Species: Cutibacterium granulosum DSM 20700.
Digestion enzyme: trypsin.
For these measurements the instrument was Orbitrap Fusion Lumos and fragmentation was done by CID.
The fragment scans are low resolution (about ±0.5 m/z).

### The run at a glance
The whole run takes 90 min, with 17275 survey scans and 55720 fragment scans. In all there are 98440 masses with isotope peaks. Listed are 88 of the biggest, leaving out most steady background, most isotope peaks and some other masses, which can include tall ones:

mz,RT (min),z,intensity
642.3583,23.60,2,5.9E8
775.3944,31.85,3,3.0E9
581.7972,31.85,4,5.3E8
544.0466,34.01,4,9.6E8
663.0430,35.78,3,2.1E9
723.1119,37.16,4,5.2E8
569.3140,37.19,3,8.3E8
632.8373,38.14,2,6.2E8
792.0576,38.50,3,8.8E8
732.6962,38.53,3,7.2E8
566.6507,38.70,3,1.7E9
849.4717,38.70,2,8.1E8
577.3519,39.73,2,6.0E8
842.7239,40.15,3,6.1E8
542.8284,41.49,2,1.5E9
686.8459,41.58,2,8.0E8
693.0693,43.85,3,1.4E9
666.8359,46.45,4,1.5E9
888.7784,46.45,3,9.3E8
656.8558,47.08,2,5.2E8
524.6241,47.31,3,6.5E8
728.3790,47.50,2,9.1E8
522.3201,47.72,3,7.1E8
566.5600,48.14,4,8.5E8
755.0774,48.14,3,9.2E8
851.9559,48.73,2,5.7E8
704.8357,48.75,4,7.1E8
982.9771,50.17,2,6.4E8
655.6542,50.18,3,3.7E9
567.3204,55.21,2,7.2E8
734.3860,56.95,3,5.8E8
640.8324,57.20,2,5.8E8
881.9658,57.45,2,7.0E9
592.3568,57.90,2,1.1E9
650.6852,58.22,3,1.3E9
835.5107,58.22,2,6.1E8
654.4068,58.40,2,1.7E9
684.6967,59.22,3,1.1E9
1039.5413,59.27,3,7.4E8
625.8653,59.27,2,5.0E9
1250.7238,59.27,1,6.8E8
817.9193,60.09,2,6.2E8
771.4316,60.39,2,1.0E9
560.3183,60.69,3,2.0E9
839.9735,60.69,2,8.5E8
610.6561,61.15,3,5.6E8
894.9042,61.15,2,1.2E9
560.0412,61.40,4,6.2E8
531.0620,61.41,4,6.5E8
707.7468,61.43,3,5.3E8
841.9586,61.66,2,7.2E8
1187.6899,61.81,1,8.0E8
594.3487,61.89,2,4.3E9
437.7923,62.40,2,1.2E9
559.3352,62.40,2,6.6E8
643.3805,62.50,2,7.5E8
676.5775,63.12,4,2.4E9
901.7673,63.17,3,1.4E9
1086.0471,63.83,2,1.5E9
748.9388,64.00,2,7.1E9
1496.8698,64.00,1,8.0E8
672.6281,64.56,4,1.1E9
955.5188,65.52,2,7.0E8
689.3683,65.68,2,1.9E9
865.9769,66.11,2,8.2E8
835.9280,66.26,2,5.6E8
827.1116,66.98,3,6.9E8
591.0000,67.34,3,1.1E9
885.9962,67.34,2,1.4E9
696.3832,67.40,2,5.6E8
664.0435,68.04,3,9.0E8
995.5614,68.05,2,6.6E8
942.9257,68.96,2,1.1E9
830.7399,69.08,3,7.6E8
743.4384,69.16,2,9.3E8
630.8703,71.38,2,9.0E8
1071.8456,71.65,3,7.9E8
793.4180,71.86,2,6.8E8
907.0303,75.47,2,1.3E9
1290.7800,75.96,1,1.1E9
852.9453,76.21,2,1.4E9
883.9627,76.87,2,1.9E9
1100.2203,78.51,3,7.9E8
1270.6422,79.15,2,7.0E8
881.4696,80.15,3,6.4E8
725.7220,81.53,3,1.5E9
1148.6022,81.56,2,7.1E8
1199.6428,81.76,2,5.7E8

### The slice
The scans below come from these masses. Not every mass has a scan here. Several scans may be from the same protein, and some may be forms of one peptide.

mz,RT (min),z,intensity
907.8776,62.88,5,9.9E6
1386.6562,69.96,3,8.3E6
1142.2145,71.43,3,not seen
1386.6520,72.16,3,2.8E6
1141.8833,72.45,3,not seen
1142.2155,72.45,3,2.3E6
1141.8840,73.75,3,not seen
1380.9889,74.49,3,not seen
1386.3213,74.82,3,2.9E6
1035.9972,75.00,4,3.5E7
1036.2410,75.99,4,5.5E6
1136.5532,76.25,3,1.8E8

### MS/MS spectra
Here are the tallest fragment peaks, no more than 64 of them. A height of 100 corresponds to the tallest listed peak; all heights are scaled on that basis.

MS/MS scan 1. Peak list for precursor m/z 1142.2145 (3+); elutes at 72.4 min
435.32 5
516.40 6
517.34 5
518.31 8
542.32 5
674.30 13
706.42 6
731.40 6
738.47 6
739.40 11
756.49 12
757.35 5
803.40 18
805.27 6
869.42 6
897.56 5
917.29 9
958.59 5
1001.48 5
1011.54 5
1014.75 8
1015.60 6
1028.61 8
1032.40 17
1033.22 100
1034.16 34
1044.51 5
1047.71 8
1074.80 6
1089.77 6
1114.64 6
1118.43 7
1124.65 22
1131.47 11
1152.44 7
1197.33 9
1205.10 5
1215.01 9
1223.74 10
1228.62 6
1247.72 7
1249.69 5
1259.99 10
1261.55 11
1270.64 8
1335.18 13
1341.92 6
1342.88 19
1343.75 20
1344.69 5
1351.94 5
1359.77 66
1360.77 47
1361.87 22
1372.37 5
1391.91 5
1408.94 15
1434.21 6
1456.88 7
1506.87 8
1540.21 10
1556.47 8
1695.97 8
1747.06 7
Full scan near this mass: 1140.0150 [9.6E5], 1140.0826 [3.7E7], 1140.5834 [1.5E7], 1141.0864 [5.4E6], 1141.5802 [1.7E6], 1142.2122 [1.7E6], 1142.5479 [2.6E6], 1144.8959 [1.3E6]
Peptide call: TLVNTNIFQ[+0.9840]SQIPGGM[+15.9949]LSN[+0.9840]MESQLEAQGAGDR
Confidence: 25%
Other possibilities: TLVNTNIFQSQIPGGM[+15.9949]LSN[+0.9840]MESQLEAQGAGDR picked at isotope +1 (25%); TLVNTNIFQ[+0.9840]SQIPGGMLSN[+0.9840]M[+15.9949]ESQLEAQGAGDR (25%); TLVNTNIFQSQ[+0.9840]IPGGM[+15.9949]LSN[+0.9840]MESQLEAQGAGDR (10%)
Protein: Oxaloacetate decarboxylase (H641_04583, U1FCV3)
What each peak is (first sequence):
435.32 5 n/a
516.40 6 n/a
517.34 5 n/a
518.31 8 n/a
542.32 5 n/a
674.30 13 y7
706.42 6 n/a
731.40 6 n/a
738.47 6 b7-H2O
739.40 11 b7-NH3
756.49 12 b7
757.35 5 b7 13C
803.40 18 y8
805.27 6 n/a
869.42 6 n/a
897.56 5 n/a
917.29 9 n/a
958.59 5 n/a
1001.48 5 n/a
1011.54 5 n/a
1014.75 8 n/a
1015.60 6 n/a
1028.61 8 n/a
1032.40 17 b9
1033.22 100 y20²⁺
1034.16 34 n/a
1044.51 5 y10
1047.71 8 n/a
1074.80 6 n/a
1089.77 6 y21²⁺
1114.64 6 n/a
1118.43 7 n/a
1124.65 22 n/a
1131.47 11 y11
1152.44 7 n/a
1197.33 9 y23²⁺
1205.10 5 n/a
1215.01 9 n/a
1223.74 10 n/a
1228.62 6 n/a
1247.72 7 b11
1249.69 5 n/a
1259.99 10 n/a
1261.55 11 y24²⁺
1270.64 8 n/a
1335.18 13 y25²⁺
1341.92 6 n/a
1342.88 19 b12-H2O
1343.75 20 b12-NH3
1344.69 5 b12-NH3 13C
1351.94 5 n/a
1359.77 66 n/a
1360.77 47 n/a
1361.87 22 n/a
1372.37 5 n/a
1391.91 5 n/a
1408.94 15 n/a
1434.21 6 n/a
1456.88 7 n/a
1506.87 8 n/a
1540.21 10 b29²⁺
1556.47 8 y29²⁺
1695.97 8 n/a
1747.06 7 n/a

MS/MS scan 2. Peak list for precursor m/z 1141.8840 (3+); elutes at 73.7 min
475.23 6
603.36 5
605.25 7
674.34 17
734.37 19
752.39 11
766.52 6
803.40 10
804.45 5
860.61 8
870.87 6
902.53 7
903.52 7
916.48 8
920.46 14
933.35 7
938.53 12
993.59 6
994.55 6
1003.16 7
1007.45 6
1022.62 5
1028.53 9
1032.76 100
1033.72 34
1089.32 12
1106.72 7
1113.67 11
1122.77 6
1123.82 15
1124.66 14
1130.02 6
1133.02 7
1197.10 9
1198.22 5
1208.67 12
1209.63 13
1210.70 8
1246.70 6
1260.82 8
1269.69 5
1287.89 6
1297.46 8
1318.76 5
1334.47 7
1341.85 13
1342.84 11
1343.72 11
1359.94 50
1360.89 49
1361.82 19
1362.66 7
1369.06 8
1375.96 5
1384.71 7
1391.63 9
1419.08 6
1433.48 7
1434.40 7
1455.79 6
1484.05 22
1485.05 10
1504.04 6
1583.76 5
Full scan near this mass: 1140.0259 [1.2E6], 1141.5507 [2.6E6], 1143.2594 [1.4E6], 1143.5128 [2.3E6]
Peptide call: TLVNTNIFQSQIPGGMLSNM[+15.9949]ESQ[+0.9840]LEAQGAGDR
Confidence: 35%
Other possibilities: TLVNTNIFQSQIPGGMLSN[+0.9840]M[+15.9949]ESQLEAQGAGDR (25%); TLVNTNIFQSQIPGGMLSNM[+15.9949]ESQLEAQGAGDR picked at isotope +1 (25%)
Protein: Oxaloacetate decarboxylase (H641_04583, U1FCV3)
What each peak is (first sequence):
475.23 6 y5
603.36 5 y6
605.25 7 n/a
674.34 17 y7
734.37 19 n/a
752.39 11 n/a
766.52 6 n/a
803.40 10 y8
804.45 5 y8 13C
860.61 8 n/a
870.87 6 n/a
902.53 7 n/a
903.52 7 n/a
916.48 8 y9
920.46 14 n/a
933.35 7 n/a
938.53 12 n/a
993.59 6 n/a
994.55 6 n/a
1003.16 7 n/a
1007.45 6 n/a
1022.62 5 n/a
1028.53 9 y10-NH3
1032.76 100 y20²⁺
1033.72 34 n/a
1089.32 12 y21²⁺
1106.72 7 n/a
1113.67 11 n/a
1122.77 6 n/a
1123.82 15 n/a
1124.66 14 n/a
1130.02 6 n/a
1133.02 7 n/a
1197.10 9 y23²⁺
1198.22 5 n/a
1208.67 12 n/a
1209.63 13 n/a
1210.70 8 n/a
1246.70 6 b11
1260.82 8 n/a
1269.69 5 n/a
1287.89 6 n/a
1297.46 8 n/a
1318.76 5 n/a
1334.47 7 n/a
1341.85 13 b12-H2O
1342.84 11 b12-H2O 13C
1343.72 11 n/a
1359.94 50 b12
1360.89 49 b12 13C
1361.82 19 n/a
1362.66 7 n/a
1369.06 8 n/a
1375.96 5 b25²⁺
1384.71 7 n/a
1391.63 9 y13-NH3 or y26²⁺
1419.08 6 n/a
1433.48 7 n/a
1434.40 7 n/a
1455.79 6 n/a
1484.05 22 n/a
1485.05 10 n/a
1504.04 6 n/a
1583.76 5 n/a

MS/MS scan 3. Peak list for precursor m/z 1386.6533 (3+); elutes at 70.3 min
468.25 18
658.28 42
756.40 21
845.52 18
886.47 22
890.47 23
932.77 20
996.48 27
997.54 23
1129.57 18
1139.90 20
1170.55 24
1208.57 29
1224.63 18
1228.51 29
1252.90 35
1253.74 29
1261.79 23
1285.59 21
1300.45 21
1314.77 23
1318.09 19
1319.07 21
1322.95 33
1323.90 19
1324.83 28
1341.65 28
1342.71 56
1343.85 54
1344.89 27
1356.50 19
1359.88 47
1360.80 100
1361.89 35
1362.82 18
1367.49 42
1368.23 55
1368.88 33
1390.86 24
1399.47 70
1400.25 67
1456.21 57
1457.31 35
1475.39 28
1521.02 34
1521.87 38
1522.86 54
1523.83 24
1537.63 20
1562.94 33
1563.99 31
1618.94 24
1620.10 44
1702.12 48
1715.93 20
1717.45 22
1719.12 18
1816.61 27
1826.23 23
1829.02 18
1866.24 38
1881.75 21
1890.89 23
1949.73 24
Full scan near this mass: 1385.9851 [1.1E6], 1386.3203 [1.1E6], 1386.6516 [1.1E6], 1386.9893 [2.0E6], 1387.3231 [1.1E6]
Peptide call: TLVNTNIFQSQIPGGMLSNM[+15.9949]ESQLEAQ[+0.9840]GAGDRMDEVMK picked at isotope +1
Confidence: 80%
Protein: Oxaloacetate decarboxylase (H641_04583, U1FCV3), if the peptide is right
What each peak is:
468.25 18 n/a
658.28 42 n/a
756.40 21 b7
845.52 18 n/a
886.47 22 n/a
890.47 23 n/a
932.77 20 n/a
996.48 27 n/a
997.54 23 n/a
1129.57 18 n/a
1139.90 20 n/a
1170.55 24 n/a
1208.57 29 y11
1224.63 18 n/a
1228.51 29 y22²⁺
1252.90 35 n/a
1253.74 29 n/a
1261.79 23 n/a
1285.59 21 n/a
1300.45 21 n/a
1314.77 23 n/a
1318.09 19 n/a
1319.07 21 n/a
1322.95 33 y24²⁺
1323.90 19 n/a
1324.83 28 n/a
1341.65 28 n/a
1342.71 56 n/a
1343.85 54 n/a
1344.89 27 n/a
1356.50 19 n/a
1359.88 47 b12
1360.80 100 n/a
1361.89 35 n/a
1362.82 18 n/a
1367.49 42 n/a
1368.23 55 n/a
1368.88 33 n/a
1390.86 24 y13-H2O or y26-H2O²⁺
1399.47 70 n/a
1400.25 67 n/a
1456.21 57 y27²⁺
1457.31 35 n/a
1475.39 28 b27²⁺
1521.02 34 n/a
1521.87 38 n/a
1522.86 54 n/a
1523.83 24 n/a
1537.63 20 y14
1562.94 33 n/a
1563.99 31 n/a
1618.94 24 y30-H2O²⁺
1620.10 44 n/a
1702.12 48 b16
1715.93 20 n/a
1717.45 22 n/a
1719.12 18 n/a
1816.61 27 n/a
1826.23 23 n/a
1829.02 18 n/a
1866.24 38 n/a
1881.75 21 n/a
1890.89 23 b35²⁺
1949.73 24 n/a

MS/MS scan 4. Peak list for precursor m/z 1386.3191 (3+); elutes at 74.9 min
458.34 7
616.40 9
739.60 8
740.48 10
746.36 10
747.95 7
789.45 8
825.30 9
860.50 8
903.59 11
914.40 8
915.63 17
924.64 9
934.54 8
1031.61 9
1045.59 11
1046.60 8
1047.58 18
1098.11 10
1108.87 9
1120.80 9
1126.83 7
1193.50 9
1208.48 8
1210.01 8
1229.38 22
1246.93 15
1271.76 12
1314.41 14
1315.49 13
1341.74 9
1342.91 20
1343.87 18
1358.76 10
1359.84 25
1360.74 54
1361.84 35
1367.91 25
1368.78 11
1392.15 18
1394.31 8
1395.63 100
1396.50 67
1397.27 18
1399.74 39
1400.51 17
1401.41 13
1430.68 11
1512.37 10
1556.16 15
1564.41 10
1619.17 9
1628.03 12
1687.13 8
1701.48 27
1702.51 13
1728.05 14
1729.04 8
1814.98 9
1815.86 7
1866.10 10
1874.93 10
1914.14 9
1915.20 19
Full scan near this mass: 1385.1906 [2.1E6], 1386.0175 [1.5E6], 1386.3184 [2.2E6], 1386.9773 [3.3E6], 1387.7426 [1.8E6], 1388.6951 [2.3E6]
Peptide call: TLVNTNIFQSQIPGGM[+15.9949]LSNMESQ[+0.9840]LEAQGAGDRMDEVMK
Confidence: 40%
Other possibilities: TLVNTNIFQSQIPGGM[+15.9949]LSN[+0.9840]MESQLEAQGAGDRMDEVMK (30%); TLVNTNIFQSQIPGGM[+15.9949]LSNMESQLEAQ[+0.9840]GAGDRMDEVMK (10%)
Protein: Oxaloacetate decarboxylase (H641_04583, U1FCV3), if the peptide is right
What each peak is (first sequence):
458.34 7 n/a
616.40 9 n/a
739.60 8 b7-NH3
740.48 10 n/a
746.36 10 n/a
747.95 7 n/a
789.45 8 n/a
825.30 9 y15²⁺
860.50 8 n/a
903.59 11 b8
914.40 8 n/a
915.63 17 n/a
924.64 9 n/a
934.54 8 n/a
1031.61 9 b9
1045.59 11 n/a
1046.60 8 n/a
1047.58 18 n/a
1098.11 10 n/a
1108.87 9 n/a
1120.80 9 y20²⁺
1126.83 7 n/a
1193.50 9 n/a
1208.48 8 y11
1210.01 8 n/a
1229.38 22 n/a
1246.93 15 n/a
1271.76 12 n/a
1314.41 14 n/a
1315.49 13 n/a
1341.74 9 b12-H2O
1342.91 20 n/a
1343.87 18 n/a
1358.76 10 n/a
1359.84 25 b12
1360.74 54 n/a
1361.84 35 n/a
1367.91 25 n/a
1368.78 11 n/a
1392.15 18 n/a
1394.31 8 n/a
1395.63 100 n/a
1396.50 67 n/a
1397.27 18 n/a
1399.74 39 y26²⁺
1400.51 17 n/a
1401.41 13 n/a
1430.68 11 n/a
1512.37 10 n/a
1556.16 15 n/a
1564.41 10 n/a
1619.17 9 n/a
1628.03 12 y30²⁺
1687.13 8 n/a
1701.48 27 y31²⁺
1702.51 13 n/a
1728.05 14 n/a
1729.04 8 n/a
1814.98 9 y33²⁺
1815.86 7 n/a
1866.10 10 n/a
1874.93 10 n/a
1914.14 9 n/a
1915.20 19 n/a

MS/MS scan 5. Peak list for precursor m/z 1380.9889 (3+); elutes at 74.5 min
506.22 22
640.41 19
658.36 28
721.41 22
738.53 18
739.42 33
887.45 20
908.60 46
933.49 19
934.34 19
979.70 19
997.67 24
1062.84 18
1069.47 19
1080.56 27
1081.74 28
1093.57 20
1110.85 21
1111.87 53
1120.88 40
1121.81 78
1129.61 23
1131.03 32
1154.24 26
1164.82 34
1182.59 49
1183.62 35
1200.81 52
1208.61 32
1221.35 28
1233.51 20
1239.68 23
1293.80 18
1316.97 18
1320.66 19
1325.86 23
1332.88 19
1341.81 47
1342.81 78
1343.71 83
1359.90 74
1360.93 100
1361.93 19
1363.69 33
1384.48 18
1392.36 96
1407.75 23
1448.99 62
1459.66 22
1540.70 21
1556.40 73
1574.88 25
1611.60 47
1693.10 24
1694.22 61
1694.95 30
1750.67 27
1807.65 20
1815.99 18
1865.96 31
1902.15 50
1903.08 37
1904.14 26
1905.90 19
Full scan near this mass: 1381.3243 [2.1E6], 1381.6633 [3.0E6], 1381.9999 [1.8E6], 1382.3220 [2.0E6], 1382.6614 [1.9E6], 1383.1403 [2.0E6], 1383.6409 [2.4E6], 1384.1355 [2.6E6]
Peptide call: TLVNTNIFQSQIPGGMLSNMESQLEAQGAGDRMDEVMK picked at isotope +1
Confidence: 20%
Other possibilities: TLVNTNIFQSQIPGGMLSNMESQ[+0.9840]LEAQGAGDRMDEVMK (15%); TLVNTNIFQSQIPGGMLSNMESQLEAQ[+0.9840]GAGDRMDEVMK (15%); TLVNTNIFQSQIPGGMLSN[+0.9840]MESQLEAQGAGDRMDEVMK (15%)
Protein: Oxaloacetate decarboxylase (H641_04583, U1FCV3), if the peptide is right
What each peak is (first sequence):
506.22 22 y4
640.41 19 n/a
658.36 28 n/a
721.41 22 n/a
738.53 18 b7-H2O
739.42 33 n/a
887.45 20 n/a
908.60 46 y7
933.49 19 n/a
934.34 19 n/a
979.70 19 n/a
997.67 24 y18²⁺
1062.84 18 n/a
1069.47 19 n/a
1080.56 27 y9
1081.74 28 n/a
1093.57 20 n/a
1110.85 21 n/a
1111.87 53 n/a
1120.88 40 n/a
1121.81 78 n/a
1129.61 23 n/a
1131.03 32 n/a
1154.24 26 n/a
1164.82 34 n/a
1182.59 49 n/a
1183.62 35 n/a
1200.81 52 n/a
1208.61 32 y11
1221.35 28 n/a
1233.51 20 n/a
1239.68 23 n/a
1293.80 18 b24-H2O²⁺
1316.97 18 n/a
1320.66 19 n/a
1325.86 23 n/a
1332.88 19 n/a
1341.81 47 b12-H2O
1342.81 78 y25²⁺
1343.71 83 n/a
1359.90 74 b12
1360.93 100 n/a
1361.93 19 n/a
1363.69 33 n/a
1384.48 18 n/a
1392.36 96 n/a
1407.75 23 y13
1448.99 62 n/a
1459.66 22 n/a
1540.70 21 n/a
1556.40 73 n/a
1574.88 25 n/a
1611.60 47 n/a
1693.10 24 y31²⁺
1694.22 61 n/a
1694.95 30 b32²⁺
1750.67 27 n/a
1807.65 20 n/a
1815.99 18 n/a
1865.96 31 n/a
1902.15 50 b18
1903.08 37 b18 13C
1904.14 26 n/a
1905.90 19 n/a

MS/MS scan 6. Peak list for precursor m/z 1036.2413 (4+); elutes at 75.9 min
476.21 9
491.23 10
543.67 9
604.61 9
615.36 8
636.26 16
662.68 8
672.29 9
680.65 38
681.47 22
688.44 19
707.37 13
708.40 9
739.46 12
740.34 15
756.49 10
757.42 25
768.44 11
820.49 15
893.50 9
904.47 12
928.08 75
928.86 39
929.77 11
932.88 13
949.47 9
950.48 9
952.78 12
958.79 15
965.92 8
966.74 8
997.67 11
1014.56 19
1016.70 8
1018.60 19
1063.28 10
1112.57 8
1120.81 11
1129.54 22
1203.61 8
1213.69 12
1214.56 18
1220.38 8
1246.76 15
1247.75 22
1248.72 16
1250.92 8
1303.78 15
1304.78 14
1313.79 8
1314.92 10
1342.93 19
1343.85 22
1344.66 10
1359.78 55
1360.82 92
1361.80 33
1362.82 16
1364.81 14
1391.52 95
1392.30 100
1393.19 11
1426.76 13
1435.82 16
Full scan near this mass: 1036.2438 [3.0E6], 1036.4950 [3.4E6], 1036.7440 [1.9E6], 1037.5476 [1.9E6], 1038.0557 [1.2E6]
Peptide call: TLVN[+0.9840]TNIFQSQIPGGMLSNMESQLEAQGAGDRMDEVMK picked at isotope +1
Confidence: 20%
Other possibilities: TLVN[+0.9840]TNIFQSQIPGGMLSN[+0.9840]MESQLEAQGAGDRMDEVMK (20%); TLVNTN[+0.9840]IFQSQIPGGMLSN[+0.9840]MESQLEAQGAGDRMDEVMK (15%); TLVN[+0.9840]TNIFQSQ[+0.9840]IPGGMLSNMESQLEAQGAGDRMDEVMK (5%)
Protein: Oxaloacetate decarboxylase (H641_04583, U1FCV3), if the peptide is right
What each peak is (first sequence):
476.21 9 n/a
491.23 10 n/a
543.67 9 n/a
604.61 9 n/a
615.36 8 n/a
636.26 16 n/a
662.68 8 n/a
672.29 9 n/a
680.65 38 n/a
681.47 22 n/a
688.44 19 n/a
707.37 13 n/a
708.40 9 n/a
739.46 12 b7-H2O
740.34 15 n/a
756.49 10 n/a
757.42 25 b7
768.44 11 n/a
820.49 15 n/a
893.50 9 n/a
904.47 12 b8
928.08 75 y26³⁺
928.86 39 n/a
929.77 11 n/a
932.88 13 n/a
949.47 9 n/a
950.48 9 n/a
952.78 12 n/a
958.79 15 n/a
965.92 8 n/a
966.74 8 n/a
997.67 11 y18²⁺
1014.56 19 b9-H2O
1016.70 8 n/a
1018.60 19 n/a
1063.28 10 y19²⁺
1112.57 8 n/a
1120.81 11 n/a
1129.54 22 n/a
1203.61 8 n/a
1213.69 12 n/a
1214.56 18 n/a
1220.38 8 y22²⁺
1246.76 15 b23²⁺
1247.75 22 b11
1248.72 16 b11 13C
1250.92 8 n/a
1303.78 15 n/a
1304.78 14 n/a
1313.79 8 n/a
1314.92 10 n/a
1342.93 19 y25²⁺ or b12-H2O
1343.85 22 b12-NH3
1344.66 10 b12-NH3 13C
1359.78 55 n/a
1360.82 92 b12
1361.80 33 b12 13C
1362.82 16 n/a
1364.81 14 n/a
1391.52 95 y26²⁺
1392.30 100 n/a
1393.19 11 n/a
1426.76 13 n/a
1435.82 16 n/a

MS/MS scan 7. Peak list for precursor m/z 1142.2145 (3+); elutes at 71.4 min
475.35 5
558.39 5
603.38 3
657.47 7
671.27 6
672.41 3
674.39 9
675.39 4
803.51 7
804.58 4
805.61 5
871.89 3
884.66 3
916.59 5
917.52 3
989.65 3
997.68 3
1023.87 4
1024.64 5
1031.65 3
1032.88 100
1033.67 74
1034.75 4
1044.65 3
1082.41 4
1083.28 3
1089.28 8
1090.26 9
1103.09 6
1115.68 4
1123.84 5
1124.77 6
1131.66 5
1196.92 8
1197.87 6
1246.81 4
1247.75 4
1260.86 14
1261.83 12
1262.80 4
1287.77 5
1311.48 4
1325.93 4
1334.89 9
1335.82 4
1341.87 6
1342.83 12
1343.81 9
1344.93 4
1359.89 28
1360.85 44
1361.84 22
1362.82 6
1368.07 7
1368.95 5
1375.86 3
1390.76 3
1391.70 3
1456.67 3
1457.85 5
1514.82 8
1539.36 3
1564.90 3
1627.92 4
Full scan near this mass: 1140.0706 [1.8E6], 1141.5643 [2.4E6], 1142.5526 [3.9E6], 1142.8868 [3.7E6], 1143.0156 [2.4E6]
Peptide call: TLVNTNIFQSQIPGGMLSN[+0.9840]M[+15.9949]ESQLEAQGAGDR picked at isotope +1
Confidence: 80%
Other possibilities: TLVNTNIFQSQ[+0.9840]IPGGMLSN[+0.9840]M[+15.9949]ESQLEAQGAGDR (10%)
Protein: Oxaloacetate decarboxylase (H641_04583, U1FCV3)
What each peak is (first sequence):
475.35 5 y5
558.39 5 n/a
603.38 3 y6
657.47 7 y7-NH3
671.27 6 n/a
672.41 3 n/a
674.39 9 y7
675.39 4 y7 13C
803.51 7 y8
804.58 4 y8 13C
805.61 5 n/a
871.89 3 n/a
884.66 3 n/a
916.59 5 y9
917.52 3 y9 13C
989.65 3 n/a
997.68 3 n/a
1023.87 4 n/a
1024.64 5 n/a
1031.65 3 b9
1032.88 100 y20²⁺
1033.67 74 n/a
1034.75 4 n/a
1044.65 3 y10
1082.41 4 n/a
1083.28 3 n/a
1089.28 8 n/a
1090.26 9 n/a
1103.09 6 n/a
1115.68 4 n/a
1123.84 5 n/a
1124.77 6 n/a
1131.66 5 y11
1196.92 8 n/a
1197.87 6 n/a
1246.81 4 b11
1247.75 4 b11 13C
1260.86 14 y12
1261.83 12 y12 13C
1262.80 4 n/a
1287.77 5 n/a
1311.48 4 b24²⁺
1325.93 4 n/a
1334.89 9 y25²⁺
1335.82 4 n/a
1341.87 6 b12-H2O
1342.83 12 b12-NH3
1343.81 9 b12-NH3 13C
1344.93 4 n/a
1359.89 28 b12
1360.85 44 n/a
1361.84 22 n/a
1362.82 6 n/a
1368.07 7 n/a
1368.95 5 n/a
1375.86 3 b25²⁺
1390.76 3 y13-NH3
1391.70 3 n/a
1456.67 3 n/a
1457.85 5 n/a
1514.82 8 n/a
1539.36 3 b29²⁺
1564.90 3 n/a
1627.92 4 n/a

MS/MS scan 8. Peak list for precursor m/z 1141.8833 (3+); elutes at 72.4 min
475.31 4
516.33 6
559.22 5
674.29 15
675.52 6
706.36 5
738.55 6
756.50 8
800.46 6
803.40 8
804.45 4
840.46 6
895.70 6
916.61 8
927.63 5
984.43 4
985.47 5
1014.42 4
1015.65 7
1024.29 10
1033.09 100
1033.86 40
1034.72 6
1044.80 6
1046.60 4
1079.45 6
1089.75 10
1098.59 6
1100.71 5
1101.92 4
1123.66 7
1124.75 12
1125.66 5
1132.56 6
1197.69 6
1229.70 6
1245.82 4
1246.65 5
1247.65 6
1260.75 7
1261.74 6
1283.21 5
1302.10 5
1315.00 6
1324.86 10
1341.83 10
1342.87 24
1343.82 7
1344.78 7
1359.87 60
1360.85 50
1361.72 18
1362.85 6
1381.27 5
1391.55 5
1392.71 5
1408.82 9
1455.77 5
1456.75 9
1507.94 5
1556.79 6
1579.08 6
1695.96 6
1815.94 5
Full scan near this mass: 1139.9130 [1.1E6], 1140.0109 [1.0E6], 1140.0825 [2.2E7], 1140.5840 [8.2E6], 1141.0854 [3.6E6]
Peptide call: TLVNTNIFQSQIPGGM[+15.9949]LSNMESQ[+0.9840]LEAQGAGDR
Confidence: 60%
Other possibilities: TLVNTNIFQSQIPGGMLSNM[+15.9949]ESQ[+0.9840]LEAQGAGDR (25%)
Protein: Oxaloacetate decarboxylase (H641_04583, U1FCV3)
What each peak is (first sequence):
475.31 4 y5
516.33 6 n/a
559.22 5 n/a
674.29 15 y7
675.52 6 n/a
706.36 5 n/a
738.55 6 b7-H2O
756.50 8 b7
800.46 6 n/a
803.40 8 y8
804.45 4 y8 13C
840.46 6 n/a
895.70 6 n/a
916.61 8 y9
927.63 5 y17²⁺
984.43 4 y19²⁺
985.47 5 n/a
1014.42 4 n/a
1015.65 7 n/a
1024.29 10 y20-H2O²⁺ or y20-NH3²⁺
1033.09 100 y20²⁺
1033.86 40 n/a
1034.72 6 n/a
1044.80 6 n/a
1046.60 4 n/a
1079.45 6 n/a
1089.75 10 y21²⁺
1098.59 6 n/a
1100.71 5 n/a
1101.92 4 n/a
1123.66 7 n/a
1124.75 12 n/a
1125.66 5 n/a
1132.56 6 y11
1197.69 6 n/a
1229.70 6 b11-NH3
1245.82 4 n/a
1246.65 5 b11
1247.65 6 n/a
1260.75 7 n/a
1261.74 6 n/a
1283.21 5 n/a
1302.10 5 n/a
1315.00 6 n/a
1324.86 10 n/a
1341.83 10 b12-H2O
1342.87 24 b12-NH3
1343.82 7 b12-NH3 13C
1344.78 7 n/a
1359.87 60 b12
1360.85 50 b12 13C
1361.72 18 n/a
1362.85 6 n/a
1381.27 5 n/a
1391.55 5 n/a
1392.71 5 y13
1408.82 9 n/a
1455.77 5 n/a
1456.75 9 b13
1507.94 5 n/a
1556.79 6 n/a
1579.08 6 n/a
1695.96 6 n/a
1815.94 5 n/a

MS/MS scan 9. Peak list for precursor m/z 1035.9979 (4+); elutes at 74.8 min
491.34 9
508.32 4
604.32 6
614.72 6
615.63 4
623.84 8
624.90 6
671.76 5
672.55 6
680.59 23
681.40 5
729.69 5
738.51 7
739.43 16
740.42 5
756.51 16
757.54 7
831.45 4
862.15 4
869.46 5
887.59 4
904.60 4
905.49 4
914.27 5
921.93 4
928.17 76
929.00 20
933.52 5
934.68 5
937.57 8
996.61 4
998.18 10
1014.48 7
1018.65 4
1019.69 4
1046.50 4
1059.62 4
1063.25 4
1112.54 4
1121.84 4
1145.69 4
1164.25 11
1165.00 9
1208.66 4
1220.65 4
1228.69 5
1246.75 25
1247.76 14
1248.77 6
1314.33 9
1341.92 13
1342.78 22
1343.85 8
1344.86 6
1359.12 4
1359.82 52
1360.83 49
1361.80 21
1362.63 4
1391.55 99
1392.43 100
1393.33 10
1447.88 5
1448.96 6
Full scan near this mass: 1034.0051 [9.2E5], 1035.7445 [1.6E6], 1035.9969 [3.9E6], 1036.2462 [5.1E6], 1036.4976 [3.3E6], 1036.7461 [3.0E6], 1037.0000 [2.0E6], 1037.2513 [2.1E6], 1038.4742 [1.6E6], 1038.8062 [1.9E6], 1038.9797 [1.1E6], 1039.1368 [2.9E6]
Peptide call: TLVNTNIFQSQIPGGMLSNMESQLEAQ[+0.9840]GAGDRMDEVMK
Confidence: 25%
Other possibilities: TLVNTNIFQSQIPGGMLSNMESQ[+0.9840]LEAQGAGDRMDEVMK (25%); TLVNTNIFQSQIPGGMLSNMESQLEAQGAGDRMDEVMK picked at isotope +1 (25%); TLVNTNIFQSQIPGGMLSN[+0.9840]MESQLEAQGAGDRMDEVMK (5%)
Protein: Oxaloacetate decarboxylase (H641_04583, U1FCV3)
What each peak is (first sequence):
491.34 9 n/a
508.32 4 n/a
604.32 6 y5-NH3
614.72 6 n/a
615.63 4 n/a
623.84 8 n/a
624.90 6 n/a
671.76 5 n/a
672.55 6 n/a
680.59 23 b12²⁺
681.40 5 n/a
729.69 5 n/a
738.51 7 b7-H2O
739.43 16 b7-NH3
740.42 5 b7-NH3 13C
756.51 16 b7
757.54 7 b7 13C
831.45 4 n/a
862.15 4 n/a
869.46 5 n/a
887.59 4 n/a
904.60 4 n/a
905.49 4 n/a
914.27 5 n/a
921.93 4 n/a
928.17 76 y26³⁺
929.00 20 n/a
933.52 5 n/a
934.68 5 n/a
937.57 8 n/a
996.61 4 n/a
998.18 10 y18²⁺
1014.48 7 n/a
1018.65 4 n/a
1019.69 4 n/a
1046.50 4 n/a
1059.62 4 n/a
1063.25 4 n/a
1112.54 4 n/a
1121.84 4 n/a
1145.69 4 n/a
1164.25 11 y21²⁺
1165.00 9 n/a
1208.66 4 y11
1220.65 4 y22²⁺
1228.69 5 b11-H2O
1246.75 25 b11
1247.76 14 b11 13C
1248.77 6 n/a
1314.33 9 n/a
1341.92 13 b12-H2O or y37-NH3³⁺
1342.78 22 b12-NH3
1343.85 8 b12-NH3 13C
1344.86 6 n/a
1359.12 4 n/a
1359.82 52 b12
1360.83 49 b12 13C
1361.80 21 n/a
1362.63 4 n/a
1391.55 99 y26²⁺
1392.43 100 n/a
1393.33 10 n/a
1447.88 5 n/a
1448.96 6 n/a

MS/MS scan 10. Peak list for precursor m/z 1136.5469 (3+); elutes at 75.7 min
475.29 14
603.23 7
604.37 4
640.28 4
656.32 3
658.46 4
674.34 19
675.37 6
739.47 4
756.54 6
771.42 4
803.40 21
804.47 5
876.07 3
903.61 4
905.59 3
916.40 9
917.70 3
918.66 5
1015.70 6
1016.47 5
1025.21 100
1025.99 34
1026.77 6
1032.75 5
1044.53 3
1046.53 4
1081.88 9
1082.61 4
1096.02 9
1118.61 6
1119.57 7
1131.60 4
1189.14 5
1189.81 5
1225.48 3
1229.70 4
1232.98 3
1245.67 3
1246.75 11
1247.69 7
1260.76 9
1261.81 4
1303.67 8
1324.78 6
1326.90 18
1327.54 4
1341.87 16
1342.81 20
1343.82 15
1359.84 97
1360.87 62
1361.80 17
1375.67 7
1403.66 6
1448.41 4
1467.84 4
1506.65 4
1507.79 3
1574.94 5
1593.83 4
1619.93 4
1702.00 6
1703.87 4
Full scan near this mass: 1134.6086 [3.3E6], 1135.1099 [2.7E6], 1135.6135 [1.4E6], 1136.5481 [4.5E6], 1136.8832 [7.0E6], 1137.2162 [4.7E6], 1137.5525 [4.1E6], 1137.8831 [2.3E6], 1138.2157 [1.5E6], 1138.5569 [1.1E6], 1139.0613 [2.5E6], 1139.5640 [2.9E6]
Peptide call: TLVNTNIFQSQIPGGMLSN[+0.9840]MESQLEAQGAGDR
Confidence: 95%
Protein: Oxaloacetate decarboxylase (H641_04583, U1FCV3)
What each peak is:
475.29 14 y5
603.23 7 y6
604.37 4 n/a
640.28 4 n/a
656.32 3 y7-H2O
658.46 4 n/a
674.34 19 y7
675.37 6 y7 13C
739.47 4 b7-NH3
756.54 6 b7
771.42 4 n/a
803.40 21 y8
804.47 5 y8 13C
876.07 3 n/a
903.61 4 b8
905.59 3 n/a
916.40 9 y9
917.70 3 n/a
918.66 5 n/a
1015.70 6 n/a
1016.47 5 n/a
1025.21 100 y20²⁺
1025.99 34 n/a
1026.77 6 n/a
1032.75 5 n/a
1044.53 3 y10
1046.53 4 n/a
1081.88 9 y21²⁺
1082.61 4 n/a
1096.02 9 n/a
1118.61 6 b10
1119.57 7 n/a
1131.60 4 y11
1189.14 5 y23²⁺
1189.81 5 n/a
1225.48 3 n/a
1229.70 4 b11-NH3
1232.98 3 n/a
1245.67 3 n/a
1246.75 11 b11 or b23²⁺
1247.69 7 n/a
1260.76 9 y12
1261.81 4 y12 13C
1303.67 8 n/a
1324.78 6 n/a
1326.90 18 y25²⁺
1327.54 4 n/a
1341.87 16 b12-H2O
1342.81 20 b12-NH3
1343.82 15 b12-NH3 13C
1359.84 97 b12
1360.87 62 b12 13C
1361.80 17 n/a
1375.67 7 n/a
1403.66 6 n/a
1448.41 4 n/a
1467.84 4 n/a
1506.65 4 y14
1507.79 3 y14 13C
1574.94 5 n/a
1593.83 4 y15
1619.93 4 n/a
1702.00 6 b16
1703.87 4 n/a

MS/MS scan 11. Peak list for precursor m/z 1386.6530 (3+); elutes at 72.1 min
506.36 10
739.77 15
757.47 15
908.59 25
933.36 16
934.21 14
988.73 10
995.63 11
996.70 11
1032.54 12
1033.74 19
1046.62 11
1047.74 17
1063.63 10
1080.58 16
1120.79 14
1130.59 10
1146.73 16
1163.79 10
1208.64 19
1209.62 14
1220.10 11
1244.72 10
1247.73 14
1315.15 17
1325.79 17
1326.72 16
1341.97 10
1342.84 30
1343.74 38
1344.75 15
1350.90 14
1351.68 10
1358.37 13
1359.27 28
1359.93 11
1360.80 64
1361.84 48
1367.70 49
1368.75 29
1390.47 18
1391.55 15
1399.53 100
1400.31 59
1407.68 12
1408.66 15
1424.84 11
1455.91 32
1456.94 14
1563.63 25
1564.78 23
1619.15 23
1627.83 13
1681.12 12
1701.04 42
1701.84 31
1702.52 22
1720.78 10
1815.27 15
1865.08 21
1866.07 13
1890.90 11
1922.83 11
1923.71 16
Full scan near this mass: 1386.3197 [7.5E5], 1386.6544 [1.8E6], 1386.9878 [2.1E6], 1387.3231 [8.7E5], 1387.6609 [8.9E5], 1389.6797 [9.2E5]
Peptide call: TLVNTN[+0.9840]IFQSQIPGGM[+15.9949]LSNMESQLEAQ[+0.9840]GAGDRMDEVMK
Confidence: 30%
Other possibilities: TLVN[+0.9840]TNIFQSQIPGGM[+15.9949]LSNMESQLEAQ[+0.9840]GAGDRMDEVMK (25%); TLVNTN[+0.9840]IFQSQIPGGM[+15.9949]LSNMESQ[+0.9840]LEAQGAGDRMDEVMK (15%); TLVN[+0.9840]TNIFQSQIPGGM[+15.9949]LSNMESQ[+0.9840]LEAQGAGDRMDEVMK (15%)
Protein: Oxaloacetate decarboxylase (H641_04583, U1FCV3), if the peptide is right
What each peak is (first sequence):
506.36 10 y4
739.77 15 n/a
757.47 15 b7
908.59 25 y7
933.36 16 n/a
934.21 14 n/a
988.73 10 n/a
995.63 11 n/a
996.70 11 n/a
1032.54 12 b9
1033.74 19 n/a
1046.62 11 n/a
1047.74 17 n/a
1063.63 10 y19²⁺ or y9-NH3
1080.58 16 y9
1120.79 14 y20²⁺
1130.59 10 n/a
1146.73 16 n/a
1163.79 10 n/a
1208.64 19 y11
1209.62 14 y11 13C
1220.10 11 n/a
1244.72 10 n/a
1247.73 14 b11
1315.15 17 n/a
1325.79 17 n/a
1326.72 16 n/a
1341.97 10 n/a
1342.84 30 b12-H2O or y25-NH3²⁺
1343.74 38 b12-NH3
1344.75 15 b12-NH3 13C
1350.90 14 n/a
1351.68 10 n/a
1358.37 13 n/a
1359.27 28 n/a
1359.93 11 n/a
1360.80 64 b12
1361.84 48 b12 13C
1367.70 49 n/a
1368.75 29 n/a
1390.47 18 n/a
1391.55 15 n/a
1399.53 100 y26²⁺
1400.31 59 n/a
1407.68 12 n/a
1408.66 15 y13
1424.84 11 n/a
1455.91 32 y27²⁺
1456.94 14 n/a
1563.63 25 y29²⁺
1564.78 23 n/a
1619.15 23 n/a
1627.83 13 y30²⁺
1681.12 12 n/a
1701.04 42 y31²⁺ or b16-H2O
1701.84 31 n/a
1702.52 22 n/a
1720.78 10 n/a
1815.27 15 y33²⁺
1865.08 21 n/a
1866.07 13 n/a
1890.90 11 n/a
1922.83 11 y35²⁺
1923.71 16 n/a

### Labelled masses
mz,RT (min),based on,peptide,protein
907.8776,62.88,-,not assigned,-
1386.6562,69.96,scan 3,TLVNTNIFQSQIPGGMLSNM[+15.9949]ESQLEAQ[+0.9840]GAGDRMDEVMK picked at isotope +1 (uncertain),"Oxaloacetate decarboxylase (U1FCV3), if the peptide is right"
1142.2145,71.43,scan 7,TLVNTNIFQSQIPGGMLSN[+0.9840]M[+15.9949]ESQLEAQGAGDR picked at isotope +1 (modification uncertain),Oxaloacetate decarboxylase (U1FCV3)
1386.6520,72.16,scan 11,TLVNTN[+0.9840]IFQSQIPGGM[+15.9949]LSNMESQLEAQ[+0.9840]GAGDRMDEVMK (only a guess),"Oxaloacetate decarboxylase (U1FCV3), if the peptide is right"
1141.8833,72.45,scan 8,TLVNTNIFQSQIPGGM[+15.9949]LSNMESQ[+0.9840]LEAQGAGDR (site uncertain),Oxaloacetate decarboxylase (U1FCV3)
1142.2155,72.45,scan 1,TLVNTNIFQ[+0.9840]SQIPGGM[+15.9949]LSN[+0.9840]MESQLEAQGAGDR (modification uncertain),Oxaloacetate decarboxylase (U1FCV3)
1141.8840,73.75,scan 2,TLVNTNIFQSQIPGGMLSNM[+15.9949]ESQ[+0.9840]LEAQGAGDR (modification uncertain),Oxaloacetate decarboxylase (U1FCV3)
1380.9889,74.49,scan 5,TLVNTNIFQSQIPGGMLSNMESQLEAQGAGDRMDEVMK picked at isotope +1 (only a guess),"Oxaloacetate decarboxylase (U1FCV3), if the peptide is right"
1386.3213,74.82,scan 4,TLVNTNIFQSQIPGGM[+15.9949]LSNMESQ[+0.9840]LEAQGAGDRMDEVMK (only a guess),"Oxaloacetate decarboxylase (U1FCV3), if the peptide is right"
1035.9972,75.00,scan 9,TLVNTNIFQSQIPGGMLSNMESQLEAQ[+0.9840]GAGDRMDEVMK (modification uncertain),Oxaloacetate decarboxylase (U1FCV3)
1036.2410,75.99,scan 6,TLVN[+0.9840]TNIFQSQIPGGMLSNMESQLEAQGAGDRMDEVMK picked at isotope +1 (only a guess),"Oxaloacetate decarboxylase (U1FCV3), if the peptide is right"
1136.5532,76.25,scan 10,TLVNTNIFQSQIPGGMLSN[+0.9840]MESQLEAQGAGDR,Oxaloacetate decarboxylase (U1FCV3)

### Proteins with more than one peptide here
- Scans 1, 2, 7, 8, 9 and 10: 2 peptides of Oxaloacetate decarboxylase (H641_04583, U1FCV3). These scans cover residues 287-324 of its 497 residues. Scans 3, 4, 5, 6 and 11 may belong here too.